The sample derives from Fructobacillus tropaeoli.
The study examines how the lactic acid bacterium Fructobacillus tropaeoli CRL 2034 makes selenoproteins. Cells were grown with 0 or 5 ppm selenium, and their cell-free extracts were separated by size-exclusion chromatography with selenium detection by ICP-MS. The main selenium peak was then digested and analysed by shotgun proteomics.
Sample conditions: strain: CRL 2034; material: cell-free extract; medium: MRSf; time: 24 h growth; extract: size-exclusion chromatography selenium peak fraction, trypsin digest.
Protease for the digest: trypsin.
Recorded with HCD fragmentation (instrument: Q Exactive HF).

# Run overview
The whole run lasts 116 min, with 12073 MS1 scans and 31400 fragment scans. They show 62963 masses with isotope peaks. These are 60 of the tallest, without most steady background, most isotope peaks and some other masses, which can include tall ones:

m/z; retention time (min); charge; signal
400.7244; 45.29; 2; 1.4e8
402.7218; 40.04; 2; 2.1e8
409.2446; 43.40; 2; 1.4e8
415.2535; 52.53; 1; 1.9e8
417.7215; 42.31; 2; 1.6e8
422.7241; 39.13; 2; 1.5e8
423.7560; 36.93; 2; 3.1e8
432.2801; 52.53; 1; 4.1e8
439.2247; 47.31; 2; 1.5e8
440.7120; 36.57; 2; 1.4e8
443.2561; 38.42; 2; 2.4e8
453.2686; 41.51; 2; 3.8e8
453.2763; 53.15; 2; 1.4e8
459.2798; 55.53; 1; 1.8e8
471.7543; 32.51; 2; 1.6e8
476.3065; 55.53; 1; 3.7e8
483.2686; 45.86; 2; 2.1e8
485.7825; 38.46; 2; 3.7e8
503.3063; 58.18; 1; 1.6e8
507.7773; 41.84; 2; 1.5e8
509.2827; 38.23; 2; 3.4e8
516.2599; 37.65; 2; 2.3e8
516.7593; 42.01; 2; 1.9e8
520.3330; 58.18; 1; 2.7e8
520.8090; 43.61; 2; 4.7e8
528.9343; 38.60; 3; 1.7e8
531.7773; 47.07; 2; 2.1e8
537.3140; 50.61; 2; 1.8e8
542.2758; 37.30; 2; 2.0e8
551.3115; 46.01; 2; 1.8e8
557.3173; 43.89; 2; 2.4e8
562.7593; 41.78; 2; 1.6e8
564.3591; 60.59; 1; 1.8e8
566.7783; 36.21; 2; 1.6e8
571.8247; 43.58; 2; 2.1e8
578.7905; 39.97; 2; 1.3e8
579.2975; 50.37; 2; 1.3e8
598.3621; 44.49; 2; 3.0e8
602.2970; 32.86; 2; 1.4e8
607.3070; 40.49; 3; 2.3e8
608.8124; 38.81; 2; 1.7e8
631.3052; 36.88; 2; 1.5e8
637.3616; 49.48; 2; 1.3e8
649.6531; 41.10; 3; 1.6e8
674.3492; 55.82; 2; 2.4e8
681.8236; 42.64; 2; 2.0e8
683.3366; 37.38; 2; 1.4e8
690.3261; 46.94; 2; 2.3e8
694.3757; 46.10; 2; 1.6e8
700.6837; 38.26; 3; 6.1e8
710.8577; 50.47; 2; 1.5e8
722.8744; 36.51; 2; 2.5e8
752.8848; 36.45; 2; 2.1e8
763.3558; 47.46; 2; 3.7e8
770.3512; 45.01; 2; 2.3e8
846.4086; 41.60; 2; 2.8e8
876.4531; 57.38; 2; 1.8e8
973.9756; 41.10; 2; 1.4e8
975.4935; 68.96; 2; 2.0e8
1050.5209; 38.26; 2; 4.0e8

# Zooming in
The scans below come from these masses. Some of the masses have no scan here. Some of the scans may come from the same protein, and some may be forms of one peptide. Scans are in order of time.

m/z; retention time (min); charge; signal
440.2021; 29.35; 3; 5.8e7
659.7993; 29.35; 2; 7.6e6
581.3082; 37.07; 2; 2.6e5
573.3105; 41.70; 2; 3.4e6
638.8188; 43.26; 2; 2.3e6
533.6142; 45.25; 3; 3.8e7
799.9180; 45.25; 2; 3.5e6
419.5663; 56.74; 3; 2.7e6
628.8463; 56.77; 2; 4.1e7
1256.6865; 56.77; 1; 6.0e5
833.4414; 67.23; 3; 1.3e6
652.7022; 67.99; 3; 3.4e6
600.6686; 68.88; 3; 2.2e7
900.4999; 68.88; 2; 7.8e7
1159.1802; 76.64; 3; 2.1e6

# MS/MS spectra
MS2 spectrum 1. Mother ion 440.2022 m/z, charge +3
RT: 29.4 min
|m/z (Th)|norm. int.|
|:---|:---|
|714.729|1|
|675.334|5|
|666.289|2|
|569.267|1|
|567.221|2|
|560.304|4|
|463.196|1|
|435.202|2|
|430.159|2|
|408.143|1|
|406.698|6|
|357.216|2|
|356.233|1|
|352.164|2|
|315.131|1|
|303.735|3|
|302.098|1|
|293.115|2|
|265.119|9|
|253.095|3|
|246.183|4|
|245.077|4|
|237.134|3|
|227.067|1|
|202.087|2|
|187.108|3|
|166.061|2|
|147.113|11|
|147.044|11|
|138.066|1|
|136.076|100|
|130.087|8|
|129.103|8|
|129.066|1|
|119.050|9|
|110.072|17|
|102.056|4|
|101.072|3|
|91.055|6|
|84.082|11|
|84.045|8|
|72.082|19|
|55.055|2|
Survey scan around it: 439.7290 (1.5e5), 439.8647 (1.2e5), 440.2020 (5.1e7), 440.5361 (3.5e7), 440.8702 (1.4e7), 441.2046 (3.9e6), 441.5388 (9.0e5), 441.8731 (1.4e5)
Peptide candidates:
1. YEDVHDGEQVK (almost certain, 99%)
Fragment ions: {"147.113": "y1", "246.183": "y2", "560.304": "y5", "675.334": "y6", "406.698": "y7++", "293.115": "b2", "408.143": "b3", "129.103": "y1-H2O", "130.087": "y1-NH3", "356.233": "y3-H2O", "357.216": "y3-NH3", "569.267": "y10-H2O++", "265.119": "a2", "227.067": "internal-ED-H2O", "237.134": "internal-VH", "245.077": "internal-ED", "253.095": "internal-HD", "302.098": "internal-DGE", "315.131": "internal-GEQ", "352.164": "internal-DVH", "430.159": "internal-DGEQ", "72.082": "imm(V)", "84.045": "imm(E-H2O)", "84.082": "imm(K-NH3)", "101.072": "imm(Q)", "102.056": "imm(E)", "110.072": "imm(H)", "136.076": "imm(Y)"}

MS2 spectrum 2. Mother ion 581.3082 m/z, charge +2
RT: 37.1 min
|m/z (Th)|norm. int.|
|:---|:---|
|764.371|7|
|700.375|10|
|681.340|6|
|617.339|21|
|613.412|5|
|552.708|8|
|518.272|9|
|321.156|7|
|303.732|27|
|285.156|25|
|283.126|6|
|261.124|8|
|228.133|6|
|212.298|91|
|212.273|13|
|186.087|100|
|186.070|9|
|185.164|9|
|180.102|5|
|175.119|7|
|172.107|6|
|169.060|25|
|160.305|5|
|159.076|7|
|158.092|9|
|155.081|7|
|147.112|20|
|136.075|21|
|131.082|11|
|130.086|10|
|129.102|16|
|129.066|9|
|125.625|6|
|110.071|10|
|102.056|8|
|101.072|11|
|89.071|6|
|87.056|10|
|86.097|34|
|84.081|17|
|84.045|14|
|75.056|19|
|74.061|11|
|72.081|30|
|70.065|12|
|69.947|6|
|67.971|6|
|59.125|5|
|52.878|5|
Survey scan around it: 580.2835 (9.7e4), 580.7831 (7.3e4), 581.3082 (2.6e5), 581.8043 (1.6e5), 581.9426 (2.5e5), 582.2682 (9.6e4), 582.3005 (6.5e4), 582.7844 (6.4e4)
Peptide candidates:
1. GQVLM[+15.9949]VQNTR (almost certain, 99%)
Fragment ions: {"175.119": "y1", "518.272": "y4", "617.339": "y5", "764.371": "y6", "186.087": "b2", "285.156": "b3", "700.375": "y6-CH4SO", "169.060": "b2-NH3", "158.092": "a2", "72.081": "imm(V)", "74.061": "imm(T)", "84.045": "imm(Q-NH3)", "86.097": "imm(L/I)", "87.056": "imm(N)", "101.072": "imm(Q)"}

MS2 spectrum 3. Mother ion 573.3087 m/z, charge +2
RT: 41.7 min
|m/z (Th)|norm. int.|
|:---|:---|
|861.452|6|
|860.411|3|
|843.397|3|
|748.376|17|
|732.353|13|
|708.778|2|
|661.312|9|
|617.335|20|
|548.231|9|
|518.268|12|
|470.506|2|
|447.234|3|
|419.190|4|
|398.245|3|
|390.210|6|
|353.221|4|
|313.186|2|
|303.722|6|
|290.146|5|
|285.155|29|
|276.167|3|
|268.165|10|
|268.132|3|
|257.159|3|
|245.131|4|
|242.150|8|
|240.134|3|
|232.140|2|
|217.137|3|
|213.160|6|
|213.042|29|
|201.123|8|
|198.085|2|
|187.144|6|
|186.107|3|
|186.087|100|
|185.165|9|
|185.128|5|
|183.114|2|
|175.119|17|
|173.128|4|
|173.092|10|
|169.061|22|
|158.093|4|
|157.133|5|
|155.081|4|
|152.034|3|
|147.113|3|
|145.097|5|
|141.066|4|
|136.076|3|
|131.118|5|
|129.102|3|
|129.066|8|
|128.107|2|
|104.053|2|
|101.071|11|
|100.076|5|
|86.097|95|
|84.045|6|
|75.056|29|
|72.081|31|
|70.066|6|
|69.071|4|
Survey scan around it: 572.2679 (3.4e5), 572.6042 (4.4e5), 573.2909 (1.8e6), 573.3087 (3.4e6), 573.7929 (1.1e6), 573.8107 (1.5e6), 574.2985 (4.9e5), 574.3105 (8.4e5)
Compared with scan 2, this peptide measures about 16.00 Da lighter. Recurring here: scan 2's b2, b3, y1, y4 and y5. Moved by the same mass: scan 2's y6 to 748.376.
Peptide candidates:
1. GQVLMVQNTR (almost certain, 99%)
Fragment ions: {"175.119": "y1", "276.167": "y2", "390.210": "y3", "518.268": "y4", "617.335": "y5", "748.376": "y6", "186.087": "b2", "285.155": "b3", "169.061": "b2-NH3", "268.132": "b3-NH3", "158.093": "a2", "257.159": "a3", "185.165": "internal-VL-CO", "213.160": "internal-VL", "217.137": "internal-LM-CO", "245.131": "internal-LM", "72.081": "imm(V)", "84.045": "imm(Q-NH3)", "86.097": "imm(L/I)", "101.071": "imm(Q)", "104.053": "imm(M)"}

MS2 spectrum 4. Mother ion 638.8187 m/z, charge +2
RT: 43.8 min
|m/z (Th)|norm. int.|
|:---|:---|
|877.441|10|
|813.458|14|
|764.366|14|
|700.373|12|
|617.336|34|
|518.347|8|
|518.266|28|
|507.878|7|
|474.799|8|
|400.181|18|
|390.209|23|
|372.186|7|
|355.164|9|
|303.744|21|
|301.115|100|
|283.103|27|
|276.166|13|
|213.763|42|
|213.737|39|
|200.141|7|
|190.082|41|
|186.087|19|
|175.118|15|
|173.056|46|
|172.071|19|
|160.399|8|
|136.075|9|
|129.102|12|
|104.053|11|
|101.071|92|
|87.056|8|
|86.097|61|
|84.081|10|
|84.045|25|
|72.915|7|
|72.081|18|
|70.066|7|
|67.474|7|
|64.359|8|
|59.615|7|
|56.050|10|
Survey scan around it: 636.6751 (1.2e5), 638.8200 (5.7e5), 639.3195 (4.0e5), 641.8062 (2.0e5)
Compared with scan 2, the neutral mass is about 115.02 Da heavier. Shared peaks include scan 2's y1, y4, y5 and y6. Moved by the same mass: scan 2's b2 to 301.115 (b3 here), b3 to 400.181 (b4 here).
Peptide candidates:
1. DGQVLM[+15.9949]VQNTR (almost certain, 99%)
Fragment ions: {"175.118": "y1", "276.166": "y2", "390.209": "y3", "518.266": "y4", "617.336": "y5", "764.366": "y6", "877.441": "y7", "173.056": "b2", "301.115": "b3", "400.181": "b4", "700.373": "y6-CH4SO", "813.458": "y7-CH4SO", "283.103": "b3-H2O", "372.186": "a4", "186.087": "internal-GQ", "72.081": "imm(V)", "84.045": "imm(Q-NH3)", "86.097": "imm(L/I)", "87.056": "imm(N)", "101.071": "imm(Q)", "104.053": "imm(M)"}

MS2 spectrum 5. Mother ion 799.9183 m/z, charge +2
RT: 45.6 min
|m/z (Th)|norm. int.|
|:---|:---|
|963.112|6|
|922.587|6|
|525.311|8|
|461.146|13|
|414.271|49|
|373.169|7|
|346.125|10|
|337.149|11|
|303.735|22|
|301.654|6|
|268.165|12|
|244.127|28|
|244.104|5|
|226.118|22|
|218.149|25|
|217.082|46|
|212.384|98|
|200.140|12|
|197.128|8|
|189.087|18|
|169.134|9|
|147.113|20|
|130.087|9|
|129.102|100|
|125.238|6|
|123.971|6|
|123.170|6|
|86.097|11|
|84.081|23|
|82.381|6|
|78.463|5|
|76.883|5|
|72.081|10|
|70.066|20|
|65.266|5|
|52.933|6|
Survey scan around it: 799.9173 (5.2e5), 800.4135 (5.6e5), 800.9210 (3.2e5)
Peptide candidates:
1. SEEDKPGLSLEPVAK (highly likely, 90%)
Fragment ions: {"147.113": "y1", "218.149": "y2", "414.271": "y4", "217.082": "b2", "346.125": "b3", "461.146": "b4", "129.102": "y1-H2O", "130.087": "y1-NH3", "200.140": "y2-H2O", "189.087": "a2", "268.165": "internal-PGL", "373.169": "internal-EDK", "70.066": "imm(P)", "72.081": "imm(V)", "84.081": "imm(K-NH3)", "86.097": "imm(L/I)"}

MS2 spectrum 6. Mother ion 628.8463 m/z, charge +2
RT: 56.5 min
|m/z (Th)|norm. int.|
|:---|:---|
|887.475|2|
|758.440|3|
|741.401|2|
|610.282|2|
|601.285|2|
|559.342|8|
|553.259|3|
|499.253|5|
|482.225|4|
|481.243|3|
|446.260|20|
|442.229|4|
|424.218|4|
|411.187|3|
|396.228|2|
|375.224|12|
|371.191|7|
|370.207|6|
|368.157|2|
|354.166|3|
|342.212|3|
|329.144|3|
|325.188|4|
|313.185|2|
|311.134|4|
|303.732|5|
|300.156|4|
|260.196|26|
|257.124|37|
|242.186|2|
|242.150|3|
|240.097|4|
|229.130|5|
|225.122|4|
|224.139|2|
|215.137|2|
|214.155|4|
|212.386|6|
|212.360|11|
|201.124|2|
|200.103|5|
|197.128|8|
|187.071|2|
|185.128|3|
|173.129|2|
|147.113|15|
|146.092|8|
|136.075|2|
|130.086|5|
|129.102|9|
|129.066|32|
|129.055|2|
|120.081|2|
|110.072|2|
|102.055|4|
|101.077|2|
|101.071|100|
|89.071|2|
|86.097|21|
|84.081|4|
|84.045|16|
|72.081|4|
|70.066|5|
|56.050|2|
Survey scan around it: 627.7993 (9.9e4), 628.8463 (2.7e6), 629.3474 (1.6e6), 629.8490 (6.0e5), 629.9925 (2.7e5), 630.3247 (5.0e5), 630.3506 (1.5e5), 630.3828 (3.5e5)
Peptide candidates:
1. GAQLEQAIADLK (almost certain, 99%)
Fragment ions: {"147.113": "y1", "260.196": "y2", "375.224": "y3", "446.260": "y4", "559.342": "y5", "758.440": "y7", "887.475": "y8", "129.066": "b2", "257.124": "b3", "370.207": "b4", "499.253": "b5", "129.102": "y1-H2O", "130.086": "y1-NH3", "242.186": "y2-H2O", "240.097": "b3-NH3", "481.243": "b5-H2O", "482.225": "b5-NH3", "610.282": "b6-NH3", "101.071": "a2", "229.130": "a3", "342.212": "a4", "185.128": "internal-AI", "187.071": "internal-AD", "200.103": "internal-AQ", "214.155": "internal-QL-CO", "242.150": "internal-QL", "300.156": "internal-IAD", "311.134": "internal-EQA-H2O", "313.185": "internal-AQL", "329.144": "internal-EQA", "371.191": "internal-QLE", "442.229": "internal-AQLE", "84.045": "imm(E-H2O)", "84.081": "imm(K-NH3)", "86.097": "imm(L/I)", "102.055": "imm(E)"}

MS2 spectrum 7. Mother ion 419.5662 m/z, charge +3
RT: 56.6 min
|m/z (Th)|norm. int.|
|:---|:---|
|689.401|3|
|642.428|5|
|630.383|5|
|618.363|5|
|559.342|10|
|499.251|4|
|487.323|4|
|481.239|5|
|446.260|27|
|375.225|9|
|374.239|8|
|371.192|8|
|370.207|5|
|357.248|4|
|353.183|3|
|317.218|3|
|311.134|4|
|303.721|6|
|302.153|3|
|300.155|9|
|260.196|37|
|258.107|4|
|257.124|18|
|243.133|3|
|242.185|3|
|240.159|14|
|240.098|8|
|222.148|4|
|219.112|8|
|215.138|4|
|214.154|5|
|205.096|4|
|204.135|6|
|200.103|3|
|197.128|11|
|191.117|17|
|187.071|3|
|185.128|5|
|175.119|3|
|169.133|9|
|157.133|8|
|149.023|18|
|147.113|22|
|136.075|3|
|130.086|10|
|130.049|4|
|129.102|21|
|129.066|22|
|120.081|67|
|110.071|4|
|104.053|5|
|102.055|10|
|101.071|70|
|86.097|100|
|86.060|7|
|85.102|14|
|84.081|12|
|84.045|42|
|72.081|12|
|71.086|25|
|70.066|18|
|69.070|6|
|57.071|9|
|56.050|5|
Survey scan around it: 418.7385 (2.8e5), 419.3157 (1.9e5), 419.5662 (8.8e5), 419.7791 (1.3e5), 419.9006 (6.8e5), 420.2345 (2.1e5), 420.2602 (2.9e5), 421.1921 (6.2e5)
The same neutral mass as scan 6, at another charge and at about the same time. The peaks in common include that scan's b3, b4, b5, y1, y2, y3, y4 and y5.
Peptide candidates:
1. GAQLEQAIADLK (almost certain, 99%)
Fragment ions: {"147.113": "y1", "260.196": "y2", "375.225": "y3", "446.260": "y4", "559.342": "y5", "630.383": "y6", "129.066": "b2", "257.124": "b3", "370.207": "b4", "499.251": "b5", "129.102": "y1-H2O", "130.086": "y1-NH3", "242.185": "y2-H2O", "240.098": "b3-NH3", "353.183": "b4-NH3", "481.239": "b5-H2O", "101.071": "a2", "157.133": "internal-AI-CO", "185.128": "internal-AI", "187.071": "internal-AD", "200.103": "internal-AQ", "215.138": "internal-LE-CO", "243.133": "internal-LE", "258.107": "internal-EQ", "300.155": "internal-IAD", "371.192": "internal-QLE", "84.045": "imm(E-H2O)", "84.081": "imm(K-NH3)", "86.097": "imm(L/I)", "102.055": "imm(E)"}
Probably co-isolated: FAMIGLGK/2 at m/z 418.74, with y2 204.135, b2 219.112, y3 317.218, y4 374.239, y5 487.323, y6 618.363, y7 689.401

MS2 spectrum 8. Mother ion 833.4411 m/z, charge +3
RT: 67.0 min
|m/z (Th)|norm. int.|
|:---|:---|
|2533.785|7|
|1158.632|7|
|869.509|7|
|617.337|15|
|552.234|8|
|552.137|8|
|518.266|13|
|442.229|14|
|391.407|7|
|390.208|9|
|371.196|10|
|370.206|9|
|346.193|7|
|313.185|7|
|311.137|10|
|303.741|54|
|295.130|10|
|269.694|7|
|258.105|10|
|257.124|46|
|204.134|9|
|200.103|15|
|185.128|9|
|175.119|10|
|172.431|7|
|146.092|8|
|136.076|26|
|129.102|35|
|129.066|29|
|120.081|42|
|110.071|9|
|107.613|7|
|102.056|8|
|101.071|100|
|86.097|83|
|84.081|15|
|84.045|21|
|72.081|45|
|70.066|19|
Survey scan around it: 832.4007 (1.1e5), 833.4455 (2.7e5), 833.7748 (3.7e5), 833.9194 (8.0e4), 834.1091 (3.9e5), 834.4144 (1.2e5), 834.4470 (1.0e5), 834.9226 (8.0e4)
Against scan 6, the neutral mass is about 1241.62 Da heavier. The peaks in common include scan 6's b2, b3 and b4.
Peptide candidates:
1. GAQLEQAIADLKDGQVLMVQNTR (highly likely, 90%)
Fragment ions: {"175.119": "y1", "390.208": "y3", "518.266": "y4", "617.337": "y5", "129.066": "b2", "257.124": "b3", "370.206": "b4", "101.071": "a2", "185.128": "internal-AI", "200.103": "internal-AQ", "258.105": "internal-EQ", "313.185": "internal-AQL", "442.229": "internal-AQLE", "72.081": "imm(V)", "84.045": "imm(E-H2O)", "84.081": "imm(K-NH3)", "86.097": "imm(L/I)", "102.056": "imm(E)"}

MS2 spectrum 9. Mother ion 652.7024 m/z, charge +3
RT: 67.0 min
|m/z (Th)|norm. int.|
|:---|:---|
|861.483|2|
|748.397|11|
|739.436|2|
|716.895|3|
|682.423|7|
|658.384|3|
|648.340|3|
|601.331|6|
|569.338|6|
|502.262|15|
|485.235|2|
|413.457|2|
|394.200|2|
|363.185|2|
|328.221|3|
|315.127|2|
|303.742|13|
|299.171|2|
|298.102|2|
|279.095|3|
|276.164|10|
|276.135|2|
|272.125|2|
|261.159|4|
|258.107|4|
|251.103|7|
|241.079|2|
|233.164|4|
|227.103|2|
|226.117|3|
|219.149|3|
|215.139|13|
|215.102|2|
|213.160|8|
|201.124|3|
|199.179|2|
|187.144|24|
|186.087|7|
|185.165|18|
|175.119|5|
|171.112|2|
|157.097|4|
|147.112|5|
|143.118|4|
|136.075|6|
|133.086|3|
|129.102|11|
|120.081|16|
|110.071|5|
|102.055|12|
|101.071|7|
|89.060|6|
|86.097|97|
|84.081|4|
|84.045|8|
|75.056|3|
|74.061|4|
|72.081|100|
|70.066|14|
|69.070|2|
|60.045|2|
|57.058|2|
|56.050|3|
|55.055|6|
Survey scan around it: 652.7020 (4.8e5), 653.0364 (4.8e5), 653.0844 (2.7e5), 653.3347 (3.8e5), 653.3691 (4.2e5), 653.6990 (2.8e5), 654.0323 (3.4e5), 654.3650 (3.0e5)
Peptide candidates:
1. RLGELLGQEVIFVPETR (almost certain, 99%)
Fragment ions: {"175.119": "y1", "276.164": "y2", "502.262": "y4", "601.331": "y5", "748.397": "y6", "861.483": "y7", "569.338": "b5", "682.423": "b6", "739.436": "b7", "485.235": "y4-NH3", "143.118": "internal-LG-CO", "171.112": "internal-LG", "185.165": "internal-VI-CO", "186.087": "internal-GQ", "213.160": "internal-VI", "227.103": "internal-PE", "233.164": "internal-IF-CO", "258.107": "internal-QE", "261.159": "internal-IF", "299.171": "internal-LGQ", "315.127": "internal-GQE", "70.066": "imm(P)", "72.081": "imm(V)", "74.061": "imm(T)", "84.045": "imm(E-H2O)", "86.097": "imm(L/I)", "101.071": "imm(Q)", "102.055": "imm(E)", "120.081": "imm(F)"}

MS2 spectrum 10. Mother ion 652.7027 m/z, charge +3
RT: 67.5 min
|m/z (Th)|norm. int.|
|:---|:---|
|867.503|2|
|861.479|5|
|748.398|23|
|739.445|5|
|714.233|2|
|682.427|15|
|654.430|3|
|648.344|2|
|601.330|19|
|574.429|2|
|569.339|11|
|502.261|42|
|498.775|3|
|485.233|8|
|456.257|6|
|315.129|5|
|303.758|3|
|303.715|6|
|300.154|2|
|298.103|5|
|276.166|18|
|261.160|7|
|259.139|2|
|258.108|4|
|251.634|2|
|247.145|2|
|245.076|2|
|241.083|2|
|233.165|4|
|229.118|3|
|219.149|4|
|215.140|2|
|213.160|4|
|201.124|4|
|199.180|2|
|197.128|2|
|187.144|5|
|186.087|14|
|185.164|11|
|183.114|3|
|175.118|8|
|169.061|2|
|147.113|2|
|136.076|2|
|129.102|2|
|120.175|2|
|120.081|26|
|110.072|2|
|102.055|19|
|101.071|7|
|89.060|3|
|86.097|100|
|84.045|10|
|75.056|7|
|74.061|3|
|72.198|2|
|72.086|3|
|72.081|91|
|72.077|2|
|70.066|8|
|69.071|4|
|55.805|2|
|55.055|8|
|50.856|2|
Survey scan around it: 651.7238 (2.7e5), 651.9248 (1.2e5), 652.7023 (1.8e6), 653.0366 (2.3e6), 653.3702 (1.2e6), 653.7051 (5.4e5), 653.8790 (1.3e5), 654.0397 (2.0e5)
The same precursor as scan 9 and at about the same time. Shared peaks include scan 9's b6, b7, y1, y2, y4, y5, y6 and y7.
Peptide candidates:
1. RLGELLGQEVIFVPETR (almost certain, 99%)
Fragment ions: {"175.118": "y1", "276.166": "y2", "502.261": "y4", "251.634": "y4++", "601.330": "y5", "748.398": "y6", "861.479": "y7", "456.257": "b4", "569.339": "b5", "682.427": "b6", "739.445": "b7", "867.503": "b8", "498.775": "b9++", "259.139": "y2-NH3", "485.233": "y4-NH3", "654.430": "a6", "185.164": "internal-VI-CO", "186.087": "internal-GQ", "197.128": "internal-VP", "201.124": "internal-EV-CO", "213.160": "internal-VI", "219.149": "internal-FV-CO", "229.118": "internal-EV", "233.165": "internal-IF-CO", "247.145": "internal-FV", "258.108": "internal-QE", "261.160": "internal-IF", "300.154": "internal-LGE", "315.129": "internal-GQE", "70.066": "imm(P)", "72.081": "imm(V)", "74.061": "imm(T)", "84.045": "imm(E-H2O)", "86.097": "imm(L/I)", "101.071": "imm(Q)", "102.055": "imm(E)", "120.081": "imm(F)"}

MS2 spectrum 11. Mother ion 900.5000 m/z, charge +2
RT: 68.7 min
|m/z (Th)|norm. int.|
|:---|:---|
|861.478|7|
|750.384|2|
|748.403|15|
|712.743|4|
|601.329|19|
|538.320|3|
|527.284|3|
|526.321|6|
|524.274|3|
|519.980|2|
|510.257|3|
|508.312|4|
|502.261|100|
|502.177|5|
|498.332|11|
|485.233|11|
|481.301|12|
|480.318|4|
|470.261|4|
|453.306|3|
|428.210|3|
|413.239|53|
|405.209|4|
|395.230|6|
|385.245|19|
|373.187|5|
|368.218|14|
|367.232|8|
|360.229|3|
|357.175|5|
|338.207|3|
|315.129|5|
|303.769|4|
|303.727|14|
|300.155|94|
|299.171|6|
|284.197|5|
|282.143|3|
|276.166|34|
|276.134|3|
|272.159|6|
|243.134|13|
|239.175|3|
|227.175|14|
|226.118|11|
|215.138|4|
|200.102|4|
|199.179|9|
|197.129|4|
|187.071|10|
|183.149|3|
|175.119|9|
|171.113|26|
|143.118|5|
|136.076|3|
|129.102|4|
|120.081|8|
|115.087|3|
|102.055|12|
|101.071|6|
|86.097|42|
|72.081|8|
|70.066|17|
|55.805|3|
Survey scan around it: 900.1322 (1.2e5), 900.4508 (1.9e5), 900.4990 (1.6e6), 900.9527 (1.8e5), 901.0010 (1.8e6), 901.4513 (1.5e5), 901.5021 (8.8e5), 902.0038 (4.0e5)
Against scan 9, the neutral mass is about 156.10 Da lighter. Recurring here: scan 9's y1, y2, y4, y5, y6 and y7. Shifted by that mass: that scan's b5 to 413.239 (b4 here), b6 to 526.321 (b5 here).
Peptide candidates:
1. LGELLGQEVIFVPETR (almost certain, 99%)
Fragment ions: {"175.119": "y1", "276.166": "y2", "405.209": "y3", "502.261": "y4", "601.329": "y5", "748.403": "y6", "861.478": "y7", "171.113": "b2", "300.155": "b3", "413.239": "b4", "526.321": "b5", "485.233": "y4-NH3", "282.143": "b3-H2O", "395.230": "b4-H2O", "508.312": "b5-H2O", "143.118": "a2", "272.159": "a3", "385.245": "a4", "187.071": "internal-GE", "197.129": "internal-VP", "199.179": "internal-LL-CO", "215.138": "internal-EL-CO", "227.175": "internal-LL", "243.134": "internal-EL", "284.197": "internal-LLG", "299.171": "internal-LGQ", "315.129": "internal-GQE", "357.175": "internal-QEV", "360.229": "internal-VIF", "428.210": "internal-LGQE", "470.261": "internal-QEVI", "70.066": "imm(P)", "72.081": "imm(V)", "86.097": "imm(L/I)", "101.071": "imm(Q)", "102.055": "imm(E)", "120.081": "imm(F)"}

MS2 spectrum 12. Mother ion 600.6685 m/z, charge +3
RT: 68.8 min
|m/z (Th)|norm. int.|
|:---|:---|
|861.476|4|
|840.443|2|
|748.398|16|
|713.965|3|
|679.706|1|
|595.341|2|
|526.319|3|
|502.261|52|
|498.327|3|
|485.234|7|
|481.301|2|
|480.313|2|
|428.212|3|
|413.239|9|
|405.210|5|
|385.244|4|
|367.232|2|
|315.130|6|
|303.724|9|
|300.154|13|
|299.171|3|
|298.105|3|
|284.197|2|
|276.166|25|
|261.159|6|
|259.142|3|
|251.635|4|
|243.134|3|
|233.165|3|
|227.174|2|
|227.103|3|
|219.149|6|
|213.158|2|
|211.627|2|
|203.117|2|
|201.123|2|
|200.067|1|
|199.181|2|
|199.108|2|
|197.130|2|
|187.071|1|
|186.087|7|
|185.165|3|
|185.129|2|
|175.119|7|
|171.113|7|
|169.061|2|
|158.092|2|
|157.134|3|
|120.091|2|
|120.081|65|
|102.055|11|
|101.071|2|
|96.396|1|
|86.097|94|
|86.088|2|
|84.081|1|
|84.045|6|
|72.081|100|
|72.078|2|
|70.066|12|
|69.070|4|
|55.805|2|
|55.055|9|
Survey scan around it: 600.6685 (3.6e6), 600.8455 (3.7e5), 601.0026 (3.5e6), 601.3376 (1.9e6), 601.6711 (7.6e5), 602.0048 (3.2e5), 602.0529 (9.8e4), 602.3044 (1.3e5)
The same neutral mass as scan 11, in a different charge state and at about the same time. Shared peaks include scan 11's b4, b5, y1, y2, y3, y4, y6 and y7.
Peptide candidates:
1. LGELLGQEVIFVPETR (almost certain, 99%)
Fragment ions: {"175.119": "y1", "276.166": "y2", "405.210": "y3", "502.261": "y4", "251.635": "y4++", "748.398": "y6", "861.476": "y7", "171.113": "b2", "300.154": "b3", "413.239": "b4", "526.319": "b5", "840.443": "b8", "158.092": "y1-NH3", "259.142": "y2-NH3", "485.234": "y4-NH3", "385.244": "a4", "498.327": "a5", "169.061": "internal-GE-H2O", "185.165": "internal-VI-CO", "186.087": "internal-GQ", "187.071": "internal-GE", "197.130": "internal-VP", "199.108": "internal-PE-CO", "199.181": "internal-LL-CO", "213.158": "internal-VI", "227.103": "internal-PE", "227.174": "internal-LL", "233.165": "internal-IF-CO", "243.134": "internal-EL", "261.159": "internal-IF", "284.197": "internal-LLG", "299.171": "internal-LGQ", "315.130": "internal-GQE", "428.212": "internal-LGQE", "70.066": "imm(P)", "72.081": "imm(V)", "84.045": "imm(E-H2O)", "86.097": "imm(L/I)", "101.071": "imm(Q)", "102.055": "imm(E)", "120.081": "imm(F)"}

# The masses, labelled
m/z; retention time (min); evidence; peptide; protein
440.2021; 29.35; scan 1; YEDVHDGEQVK; pgk
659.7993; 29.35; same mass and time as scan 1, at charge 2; YEDVHDGEQVK; pgk
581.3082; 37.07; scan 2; GQVLM[+15.9949]VQNTR; pgk
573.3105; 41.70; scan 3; GQVLMVQNTR; pgk
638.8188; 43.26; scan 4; DGQVLM[+15.9949]VQNTR; pgk
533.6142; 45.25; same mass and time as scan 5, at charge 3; SEEDKPGLSLEPVAK; pgk
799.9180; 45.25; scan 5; SEEDKPGLSLEPVAK; pgk
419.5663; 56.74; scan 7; GAQLEQAIADLK; pgk
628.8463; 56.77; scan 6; GAQLEQAIADLK; pgk
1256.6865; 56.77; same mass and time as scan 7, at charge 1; GAQLEQAIADLK; pgk
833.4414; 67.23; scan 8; GAQLEQAIADLKDGQVLMVQNTR; pgk
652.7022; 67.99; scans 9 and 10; RLGELLGQEVIFVPETR; pgk
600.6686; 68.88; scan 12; LGELLGQEVIFVPETR; pgk
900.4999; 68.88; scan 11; LGELLGQEVIFVPETR; pgk
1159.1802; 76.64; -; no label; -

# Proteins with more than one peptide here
- Scans 1, 2, 3, 4, 5, 6, 7, 8, 9, 10, 11 and 12: 8 peptides of Phosphoglycerate kinase (pgk, A0A3F3H4C0). These scans cover residues 65-130 of its 405 residues.